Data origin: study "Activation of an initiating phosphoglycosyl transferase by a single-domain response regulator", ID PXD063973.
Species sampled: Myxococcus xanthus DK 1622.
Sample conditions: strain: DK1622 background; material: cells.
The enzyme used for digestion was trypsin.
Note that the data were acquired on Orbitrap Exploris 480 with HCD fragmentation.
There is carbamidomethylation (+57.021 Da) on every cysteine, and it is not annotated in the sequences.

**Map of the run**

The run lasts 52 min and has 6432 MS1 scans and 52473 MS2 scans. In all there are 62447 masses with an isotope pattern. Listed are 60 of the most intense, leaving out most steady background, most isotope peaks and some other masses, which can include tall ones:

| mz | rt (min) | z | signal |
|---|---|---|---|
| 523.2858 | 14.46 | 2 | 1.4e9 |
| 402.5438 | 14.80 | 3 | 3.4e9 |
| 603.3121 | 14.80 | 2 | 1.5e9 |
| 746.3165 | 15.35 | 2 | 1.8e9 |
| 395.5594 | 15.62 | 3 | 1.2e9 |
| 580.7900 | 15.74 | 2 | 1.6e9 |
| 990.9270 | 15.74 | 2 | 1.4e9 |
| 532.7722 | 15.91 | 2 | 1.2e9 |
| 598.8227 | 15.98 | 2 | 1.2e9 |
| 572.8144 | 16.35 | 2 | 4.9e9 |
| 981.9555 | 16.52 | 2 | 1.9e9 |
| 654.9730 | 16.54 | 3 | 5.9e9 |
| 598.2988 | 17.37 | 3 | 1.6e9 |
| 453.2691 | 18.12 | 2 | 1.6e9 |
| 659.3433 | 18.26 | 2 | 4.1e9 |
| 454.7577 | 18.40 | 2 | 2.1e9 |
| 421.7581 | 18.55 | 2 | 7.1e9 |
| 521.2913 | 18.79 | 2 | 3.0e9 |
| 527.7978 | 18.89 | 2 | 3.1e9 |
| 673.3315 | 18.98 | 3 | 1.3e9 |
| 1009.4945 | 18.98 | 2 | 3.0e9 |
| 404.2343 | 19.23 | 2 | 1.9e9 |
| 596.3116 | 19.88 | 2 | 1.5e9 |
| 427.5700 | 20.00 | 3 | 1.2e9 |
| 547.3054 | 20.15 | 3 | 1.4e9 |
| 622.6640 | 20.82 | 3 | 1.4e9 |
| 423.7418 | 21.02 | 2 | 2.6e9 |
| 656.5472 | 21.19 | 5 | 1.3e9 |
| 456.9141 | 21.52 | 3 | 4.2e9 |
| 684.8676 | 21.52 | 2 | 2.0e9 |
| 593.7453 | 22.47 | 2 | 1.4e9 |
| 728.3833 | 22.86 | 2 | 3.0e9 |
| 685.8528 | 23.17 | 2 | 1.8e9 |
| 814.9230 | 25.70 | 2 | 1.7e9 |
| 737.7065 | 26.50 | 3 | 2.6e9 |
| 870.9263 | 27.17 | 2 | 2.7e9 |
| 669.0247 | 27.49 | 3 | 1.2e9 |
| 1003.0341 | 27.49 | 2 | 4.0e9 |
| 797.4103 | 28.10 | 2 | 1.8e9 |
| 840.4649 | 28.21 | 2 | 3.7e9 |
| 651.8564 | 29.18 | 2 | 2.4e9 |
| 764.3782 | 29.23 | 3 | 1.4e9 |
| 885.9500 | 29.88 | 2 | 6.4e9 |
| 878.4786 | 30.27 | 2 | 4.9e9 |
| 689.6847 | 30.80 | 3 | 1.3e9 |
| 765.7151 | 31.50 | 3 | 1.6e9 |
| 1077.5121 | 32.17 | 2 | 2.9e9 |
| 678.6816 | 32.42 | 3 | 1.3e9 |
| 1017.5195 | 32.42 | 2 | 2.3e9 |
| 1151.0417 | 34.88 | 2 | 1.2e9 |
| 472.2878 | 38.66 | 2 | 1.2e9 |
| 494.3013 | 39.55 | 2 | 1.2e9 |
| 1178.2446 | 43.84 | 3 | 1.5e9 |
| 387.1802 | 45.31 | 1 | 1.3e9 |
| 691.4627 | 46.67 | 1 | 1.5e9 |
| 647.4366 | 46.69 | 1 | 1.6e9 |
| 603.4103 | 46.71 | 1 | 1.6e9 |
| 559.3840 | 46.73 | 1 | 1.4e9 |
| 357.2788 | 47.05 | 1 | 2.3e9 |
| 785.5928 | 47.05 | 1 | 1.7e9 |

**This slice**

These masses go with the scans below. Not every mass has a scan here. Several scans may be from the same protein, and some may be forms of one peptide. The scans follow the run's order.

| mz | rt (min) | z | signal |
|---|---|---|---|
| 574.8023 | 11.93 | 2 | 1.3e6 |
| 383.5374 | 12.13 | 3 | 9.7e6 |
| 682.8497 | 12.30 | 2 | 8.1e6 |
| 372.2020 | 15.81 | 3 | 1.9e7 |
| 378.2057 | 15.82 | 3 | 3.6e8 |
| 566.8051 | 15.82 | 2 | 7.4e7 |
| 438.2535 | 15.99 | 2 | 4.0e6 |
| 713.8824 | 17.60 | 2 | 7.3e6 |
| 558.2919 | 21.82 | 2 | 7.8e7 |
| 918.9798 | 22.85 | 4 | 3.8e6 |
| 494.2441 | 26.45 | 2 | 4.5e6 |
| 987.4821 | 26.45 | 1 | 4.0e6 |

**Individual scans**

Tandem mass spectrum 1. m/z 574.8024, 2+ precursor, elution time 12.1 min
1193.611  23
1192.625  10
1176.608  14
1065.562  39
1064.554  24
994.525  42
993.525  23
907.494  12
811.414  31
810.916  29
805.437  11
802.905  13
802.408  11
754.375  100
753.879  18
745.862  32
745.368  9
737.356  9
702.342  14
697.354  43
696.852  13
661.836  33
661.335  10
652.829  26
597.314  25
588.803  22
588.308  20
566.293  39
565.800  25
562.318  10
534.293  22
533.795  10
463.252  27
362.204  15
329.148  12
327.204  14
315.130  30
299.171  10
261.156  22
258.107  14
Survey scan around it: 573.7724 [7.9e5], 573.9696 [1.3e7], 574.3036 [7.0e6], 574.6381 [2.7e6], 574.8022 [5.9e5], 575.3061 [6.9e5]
Proposed peptides:
1. QELM(+15.99)DQLKK	low, 60%
Matched peaks: 258.107 (b2), 565.800 (p-18^2+), 566.293 (p-17^2+)
Another precursor seems to contribute: VLNAEQASTDKVTTNK/3 at m/z 573.64, with 261.156 (y2), 327.204 (b3), 362.204 (y3), 463.252 (y4), 562.318 (y5), 805.437 (y7), 993.525 (y9), 1064.554 (y10), 1192.625 (y11)

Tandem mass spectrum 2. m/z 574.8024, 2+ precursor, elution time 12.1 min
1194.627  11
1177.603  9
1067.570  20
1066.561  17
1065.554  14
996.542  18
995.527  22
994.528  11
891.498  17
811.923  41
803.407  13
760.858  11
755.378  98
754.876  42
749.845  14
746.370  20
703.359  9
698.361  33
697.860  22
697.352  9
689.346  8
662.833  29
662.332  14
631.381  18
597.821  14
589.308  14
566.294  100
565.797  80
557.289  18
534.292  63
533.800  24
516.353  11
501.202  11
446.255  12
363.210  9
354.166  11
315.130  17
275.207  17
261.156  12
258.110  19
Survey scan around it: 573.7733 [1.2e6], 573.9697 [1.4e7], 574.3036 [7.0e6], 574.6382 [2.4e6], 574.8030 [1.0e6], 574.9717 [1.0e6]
Proposed peptides:
1. QELM(+15.99)DQLKK	high, 99%
Matched peaks: 258.110 (b2), 275.207 (y2), 354.166 (b3-17), 446.255 (y7^2+), 501.202 (b4-17), 516.353 (y4), 565.797 (p-18^2+), 566.294 (p-17^2+), 631.381 (y5), 891.498 (y7)

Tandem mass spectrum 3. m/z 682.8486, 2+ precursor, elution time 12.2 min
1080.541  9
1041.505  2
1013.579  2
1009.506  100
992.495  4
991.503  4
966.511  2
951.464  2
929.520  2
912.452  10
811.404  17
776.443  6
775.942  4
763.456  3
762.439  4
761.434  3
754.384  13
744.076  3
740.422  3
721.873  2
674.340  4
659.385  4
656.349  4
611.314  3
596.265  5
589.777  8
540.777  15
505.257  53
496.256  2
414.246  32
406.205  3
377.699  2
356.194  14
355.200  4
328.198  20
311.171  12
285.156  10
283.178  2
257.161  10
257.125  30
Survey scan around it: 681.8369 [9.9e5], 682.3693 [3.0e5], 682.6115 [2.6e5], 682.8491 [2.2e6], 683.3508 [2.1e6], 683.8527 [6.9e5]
Proposed peptides:
1. VGGAAPTGPQDPAAR	fairly high, 90%
Matched peaks: 257.125 (internal GGAA), 257.161 (a4), 285.156 (b4), 328.198 (a5), 356.194 (b5), 377.699 (y7^2+), 406.205 (y8^2+), 414.246 (y4), 496.256 (y10-18^2+), 505.257 (y10^2+), 540.777 (y11^2+), 596.265 (internal PTGPQD), 611.314 (b8), 674.340 (p-17^2+), 754.384 (y7), 811.404 (y8), 912.452 (y9), 991.503 (y10-18), 1009.506 (y10), 1080.541 (y11)

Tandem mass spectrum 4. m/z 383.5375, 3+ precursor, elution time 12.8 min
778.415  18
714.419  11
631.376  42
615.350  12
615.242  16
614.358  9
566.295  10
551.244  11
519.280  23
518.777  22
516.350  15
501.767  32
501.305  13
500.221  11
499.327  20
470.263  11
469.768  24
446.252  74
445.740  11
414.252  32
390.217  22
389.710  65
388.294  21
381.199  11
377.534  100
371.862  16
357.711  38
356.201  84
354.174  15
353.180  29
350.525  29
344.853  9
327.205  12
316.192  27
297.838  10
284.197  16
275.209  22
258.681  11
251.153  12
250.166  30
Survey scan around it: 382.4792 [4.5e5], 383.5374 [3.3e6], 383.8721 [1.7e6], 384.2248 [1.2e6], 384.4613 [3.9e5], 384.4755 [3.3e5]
The same neutral mass as scan 2, at another charge. Recurring here: that scan's y2, y4, y5 and y7^2+.
Proposed peptides:
1. QELM(+15.99)DQLKK	high, 99%
Matched peaks: 250.166 (y4-17^2+), 258.681 (y4^2+), 275.209 (y2), 297.838 (y7^3+), 316.192 (y5^2+), 353.180 (b3-18), 357.711 (y6-64^2+), 377.534 (p-18^3+), 381.199 (y6-17^2+), 388.294 (y3), 389.710 (y6^2+), 414.252 (y7-64^2+), 446.252 (y7^2+), 499.327 (y4-17), 500.221 (b4-18), 501.767 (y8-18^2+), 516.350 (y4), 614.358 (y5-17), 615.242 (b5-18), 631.376 (y5), 714.419 (y6-64), 778.415 (y6)

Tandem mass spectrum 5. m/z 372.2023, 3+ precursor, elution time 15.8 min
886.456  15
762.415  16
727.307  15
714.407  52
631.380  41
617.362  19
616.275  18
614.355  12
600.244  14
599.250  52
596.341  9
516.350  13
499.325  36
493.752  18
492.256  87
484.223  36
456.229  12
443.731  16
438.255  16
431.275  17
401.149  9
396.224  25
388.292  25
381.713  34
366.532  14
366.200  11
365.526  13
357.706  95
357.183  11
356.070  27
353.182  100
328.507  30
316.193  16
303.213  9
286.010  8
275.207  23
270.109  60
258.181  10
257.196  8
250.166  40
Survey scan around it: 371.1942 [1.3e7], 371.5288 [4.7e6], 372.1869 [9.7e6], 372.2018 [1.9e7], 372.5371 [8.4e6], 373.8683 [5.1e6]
Compared with scan 2, this peptide measures about 34.01 Da lighter. Recurring here: that scan's y2, y4 and y5.
Proposed peptides:
1. QE(-18.01)LMDQLKK	fairly high, 90%
Matched peaks: 250.166 (y4-17^2+), 257.196 (y2-18), 258.181 (y2-17), 275.207 (y2), 316.193 (y5^2+), 353.182 (b3), 366.200 (p-18^3+), 366.532 (p-18^3+ 13C), 381.713 (y6^2+), 388.292 (y3), 438.255 (y7^2+), 456.229 (a4), 484.223 (b4), 499.325 (y4-17), 516.350 (y4), 599.250 (b5), 614.355 (y5-17), 631.380 (y5), 727.307 (b6), 762.415 (y6)

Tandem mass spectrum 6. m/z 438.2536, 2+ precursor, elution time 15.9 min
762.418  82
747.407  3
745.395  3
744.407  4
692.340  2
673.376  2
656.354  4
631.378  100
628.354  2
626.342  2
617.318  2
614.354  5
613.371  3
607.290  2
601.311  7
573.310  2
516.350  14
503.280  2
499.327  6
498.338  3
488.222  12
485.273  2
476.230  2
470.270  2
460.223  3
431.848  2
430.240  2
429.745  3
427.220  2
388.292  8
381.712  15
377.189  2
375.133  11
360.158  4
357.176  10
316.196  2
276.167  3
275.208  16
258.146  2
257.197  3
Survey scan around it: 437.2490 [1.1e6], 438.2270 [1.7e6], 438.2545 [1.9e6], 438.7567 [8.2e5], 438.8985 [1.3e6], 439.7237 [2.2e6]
Compared with scan 5, the neutral mass is about 239.09 Da lighter. Shared peaks include that scan's y2, y3, y4, y5, y5^2+, y6 and y6^2+. Shifted by that mass: that scan's b5 to 360.158 (b3 here), b6 to 488.222 (b4 here).
Proposed peptides:
1. LMDQLKK	high, 99%
Matched peaks: 257.197 (y2-18), 275.208 (y2), 316.196 (y5^2+), 357.176 (internal DQL), 360.158 (b3), 375.133 (internal MDQ), 381.712 (y6^2+), 388.292 (y3), 429.745 (p-17^2+), 460.223 (a4), 485.273 (internal DQLK), 488.222 (b4), 498.338 (y4-18), 499.327 (y4-17), 516.350 (y4), 613.371 (y5-18), 614.354 (y5-17), 631.378 (y5), 744.407 (y6-18), 745.395 (y6-17), 762.418 (y6)

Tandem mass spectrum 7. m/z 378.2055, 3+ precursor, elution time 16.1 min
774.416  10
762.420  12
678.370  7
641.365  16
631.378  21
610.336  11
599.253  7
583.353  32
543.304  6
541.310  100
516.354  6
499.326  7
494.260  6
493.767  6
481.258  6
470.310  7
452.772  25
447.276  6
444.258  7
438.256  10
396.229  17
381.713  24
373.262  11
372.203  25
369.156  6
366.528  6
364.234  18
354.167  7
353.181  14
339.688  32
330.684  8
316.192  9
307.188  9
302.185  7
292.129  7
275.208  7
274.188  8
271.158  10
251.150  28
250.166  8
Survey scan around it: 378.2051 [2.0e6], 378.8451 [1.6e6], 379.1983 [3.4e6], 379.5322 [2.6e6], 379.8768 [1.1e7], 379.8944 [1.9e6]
Against scan 2, this peptide measures about 16.00 Da lighter. The peaks in common include scan 2's y2, y4 and y5. Moved by the same mass, divided by the ion's charge: scan 2's y7^2+ to 438.256.
Proposed peptides:
1. QELMDQLKK	high, 99%
Matched peaks: 250.166 (y4-17^2+), 275.208 (y2), 307.188 (y5-18^2+), 316.192 (y5^2+), 353.181 (b3-18), 354.167 (b3-17), 372.203 (p-18^3+), 381.713 (y6^2+), 438.256 (y7^2+), 493.767 (y8-18^2+), 494.260 (y8-17^2+), 499.326 (y4-17), 516.354 (y4), 599.253 (b5-18), 631.378 (y5), 762.420 (y6)

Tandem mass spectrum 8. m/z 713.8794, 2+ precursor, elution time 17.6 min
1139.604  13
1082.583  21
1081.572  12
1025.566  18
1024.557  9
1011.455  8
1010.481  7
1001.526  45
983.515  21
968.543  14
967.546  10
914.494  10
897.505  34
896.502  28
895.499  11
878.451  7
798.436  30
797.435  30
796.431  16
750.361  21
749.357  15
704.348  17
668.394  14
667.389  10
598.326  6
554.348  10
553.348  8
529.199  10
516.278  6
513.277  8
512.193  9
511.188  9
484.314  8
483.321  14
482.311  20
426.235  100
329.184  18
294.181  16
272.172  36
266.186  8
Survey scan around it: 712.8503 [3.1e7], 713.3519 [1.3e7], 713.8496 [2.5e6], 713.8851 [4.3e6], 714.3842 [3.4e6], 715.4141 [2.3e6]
Proposed peptides:
1. ASTAGKPSLTSPPVGG	fairly high, 90%
Matched peaks: 294.181 (internal PPV), 329.184 (y4), 426.235 (y5), 516.278 (b6), 598.326 (b13^2+), 914.494 (b10), 983.515 (b11-18), 1001.526 (b11)

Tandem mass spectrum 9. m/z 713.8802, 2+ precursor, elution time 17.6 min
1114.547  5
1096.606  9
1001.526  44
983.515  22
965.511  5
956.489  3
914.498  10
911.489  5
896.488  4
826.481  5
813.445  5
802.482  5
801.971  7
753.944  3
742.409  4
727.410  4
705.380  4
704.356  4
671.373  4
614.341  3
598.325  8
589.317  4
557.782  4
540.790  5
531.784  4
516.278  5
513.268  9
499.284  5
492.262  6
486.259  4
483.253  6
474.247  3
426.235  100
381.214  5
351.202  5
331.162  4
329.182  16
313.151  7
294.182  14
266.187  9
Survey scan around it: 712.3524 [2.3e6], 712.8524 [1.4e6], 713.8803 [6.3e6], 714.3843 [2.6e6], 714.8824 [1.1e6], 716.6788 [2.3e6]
The same precursor as scan 8 and at about the same time. Recurring here: that scan's b6, b10, b11, b13^2+, y4 and y5.
Proposed peptides:
1. ASTAGKPSLTSPPVGG	high, 99%
Matched peaks: 294.182 (internal PPV), 313.151 (b4-18), 329.182 (y4), 331.162 (b4), 351.202 (internal PPVG), 381.214 (internal SPPV), 426.235 (y5), 486.259 (internal PSLTS), 492.262 (b11-18^2+), 513.268 (y6), 516.278 (b6), 540.790 (b12-18^2+), 589.317 (b13-18^2+), 598.325 (b13^2+), 705.380 (p-17^2+), 727.410 (y8), 813.445 (b9), 896.488 (b10-18), 911.489 (y10), 914.498 (b10), 983.515 (b11-18), 1001.526 (b11), 1096.606 (y12)

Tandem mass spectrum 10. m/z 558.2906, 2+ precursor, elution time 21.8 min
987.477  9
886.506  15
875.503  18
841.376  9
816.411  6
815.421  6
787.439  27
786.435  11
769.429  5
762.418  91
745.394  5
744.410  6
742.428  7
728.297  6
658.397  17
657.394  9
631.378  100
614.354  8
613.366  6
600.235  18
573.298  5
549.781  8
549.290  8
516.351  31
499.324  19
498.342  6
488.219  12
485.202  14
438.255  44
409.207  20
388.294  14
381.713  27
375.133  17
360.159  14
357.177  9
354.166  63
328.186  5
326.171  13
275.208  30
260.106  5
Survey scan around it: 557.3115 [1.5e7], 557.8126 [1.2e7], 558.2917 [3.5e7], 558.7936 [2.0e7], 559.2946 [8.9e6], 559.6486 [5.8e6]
Against scan 7, this peptide measures about 17.03 Da lighter. The peaks in common include scan 7's y2, y4, y5, y6, y6^2+ and y7^2+.
Proposed peptides:
1. (-17.03)-QELMDQLKK	high, 99%
Matched peaks: 275.208 (y2), 326.171 (a3), 354.166 (b3), 357.177 (internal DQL), 360.159 (internal LMD), 375.133 (internal MDQ), 381.713 (y6^2+), 388.294 (y3), 438.255 (y7^2+), 485.202 (b4), 488.219 (internal LMDQ), 498.342 (y4-18), 499.324 (y4-17), 516.351 (y4), 549.290 (p-18^2+), 549.781 (p-17^2+), 600.235 (b5), 613.366 (y5-18), 614.354 (y5-17), 631.378 (y5), 728.297 (b6), 744.410 (y6-18), 745.394 (y6-17), 762.418 (y6), 841.376 (b7), 875.503 (y7)

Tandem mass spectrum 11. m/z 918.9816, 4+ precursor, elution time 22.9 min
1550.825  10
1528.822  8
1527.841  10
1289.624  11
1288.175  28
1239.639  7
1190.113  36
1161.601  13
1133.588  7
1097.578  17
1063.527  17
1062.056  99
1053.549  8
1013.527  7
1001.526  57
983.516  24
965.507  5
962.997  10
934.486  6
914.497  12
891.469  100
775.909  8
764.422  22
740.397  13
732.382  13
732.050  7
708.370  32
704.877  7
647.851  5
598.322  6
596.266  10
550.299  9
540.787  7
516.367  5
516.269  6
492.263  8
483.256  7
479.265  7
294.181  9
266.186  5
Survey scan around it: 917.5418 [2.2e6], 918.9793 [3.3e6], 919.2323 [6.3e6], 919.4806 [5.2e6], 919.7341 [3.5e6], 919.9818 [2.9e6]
Compared with scan 9, this peptide measures about 2246.15 Da heavier. The peaks in common include that scan's b10, b11 and b13^2+.
Proposed peptides:
1. ASTAGKPSLTSPPVGGAAPTGPQDPAARQELMDQLKK	fairly high, 90%
Matched peaks: 294.181 (internal PPV), 479.265 (internal PPVGGA), 492.263 (b11-18^2+), 540.787 (b12-18^2+), 596.266 (internal PTGPQD), 598.322 (b13^2+), 647.851 (b14^2+), 704.877 (b16^2+), 708.370 (y19^3+), 732.050 (y20^3+), 732.382 (y20^3+ 13C), 740.397 (b17^2+), 764.422 (y13^2+), 775.909 (b18^2+), 891.469 (y26^3+), 914.497 (b10), 934.486 (y16^2+), 962.997 (y17^2+), 983.516 (b11-18), 1001.526 (b11), 1013.527 (y18^2+), 1053.549 (y19-17^2+), 1062.056 (y19^2+), 1097.578 (y20^2+), 1133.588 (b35^3+), 1161.601 (y22^2+), 1190.113 (y23^2+), 1239.639 (y24^2+), 1288.175 (y25^2+), 1527.841 (y13), 1550.825 (b18)

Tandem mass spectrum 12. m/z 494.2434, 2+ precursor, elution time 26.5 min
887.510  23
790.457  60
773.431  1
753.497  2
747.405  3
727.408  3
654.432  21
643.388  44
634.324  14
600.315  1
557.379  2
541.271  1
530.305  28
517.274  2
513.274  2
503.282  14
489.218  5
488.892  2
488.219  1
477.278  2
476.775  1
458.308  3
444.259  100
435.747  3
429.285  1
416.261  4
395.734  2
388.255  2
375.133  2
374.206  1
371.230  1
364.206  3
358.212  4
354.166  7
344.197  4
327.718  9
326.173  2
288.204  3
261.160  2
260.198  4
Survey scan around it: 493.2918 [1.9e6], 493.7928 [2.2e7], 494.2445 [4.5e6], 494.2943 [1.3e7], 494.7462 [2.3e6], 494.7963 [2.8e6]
Against scan 10, the neutral mass is about 128.09 Da lighter. The peaks in common include that scan's b3. Moved by the same mass: scan 10's y3 to 260.198 (y2 here), y4 to 388.255 (y3 here), y5 to 503.282 (y4 here), y6 to 634.324 (y5 here), y7 to 747.405 (y6 here).
Proposed peptides:
1. (-17.03)-QELMDQLK	fairly high, 90%
Matched peaks: 260.198 (y2), 326.173 (a3), 354.166 (b3), 371.230 (y3-17), 374.206 (y6^2+), 388.255 (y3), 503.282 (y4), 634.324 (y5), 747.405 (y6)
Another precursor seems to contribute: VPFINQLR/2 at m/z 493.79, with 288.204 (y2), 344.197 (b3), 416.261 (y3), 530.305 (y4), 643.388 (y5), 790.457 (y6), 887.510 (y7)

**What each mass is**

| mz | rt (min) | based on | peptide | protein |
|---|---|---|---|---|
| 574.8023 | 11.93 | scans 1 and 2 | QELM(+15.99)DQLKK | Uncharacterized protein (Q1CVS6) |
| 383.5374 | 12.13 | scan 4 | QELM(+15.99)DQLKK | Uncharacterized protein (Q1CVS6) |
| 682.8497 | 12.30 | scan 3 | VGGAAPTGPQDPAAR | Uncharacterized protein (Q1CVS6) |
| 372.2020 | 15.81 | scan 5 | QE(-18.01)LMDQLKK | Uncharacterized protein (Q1CVS6) |
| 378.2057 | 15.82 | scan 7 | QELMDQLKK | Uncharacterized protein (Q1CVS6) |
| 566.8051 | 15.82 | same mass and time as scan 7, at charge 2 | QELMDQLKK | Uncharacterized protein (Q1CVS6) |
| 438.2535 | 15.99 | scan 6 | LMDQLKK | Uncharacterized protein (Q1CVS6) |
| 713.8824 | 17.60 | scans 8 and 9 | ASTAGKPSLTSPPVGG | Uncharacterized protein (Q1CVS6) |
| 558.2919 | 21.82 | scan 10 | (-17.03)-QELMDQLKK | Uncharacterized protein (Q1CVS6) |
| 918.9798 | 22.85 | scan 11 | ASTAGKPSLTSPPVGGAAPTGPQDPAARQELMDQLKK | Uncharacterized protein (Q1CVS6) |
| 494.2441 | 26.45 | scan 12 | (-17.03)-QELMDQLK | Uncharacterized protein (Q1CVS6) |
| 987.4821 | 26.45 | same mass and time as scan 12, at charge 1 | (-17.03)-QELMDQLK | Uncharacterized protein (Q1CVS6) |

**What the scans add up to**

- Scans 2, 3, 4, 5, 6, 7, 8, 9, 10, 11 and 12: 6 peptides of Uncharacterized protein (MXAN_7390, Q1CVS6). These scans cover residues 132-168 of its 176 residues. Scan 1 may belong here too.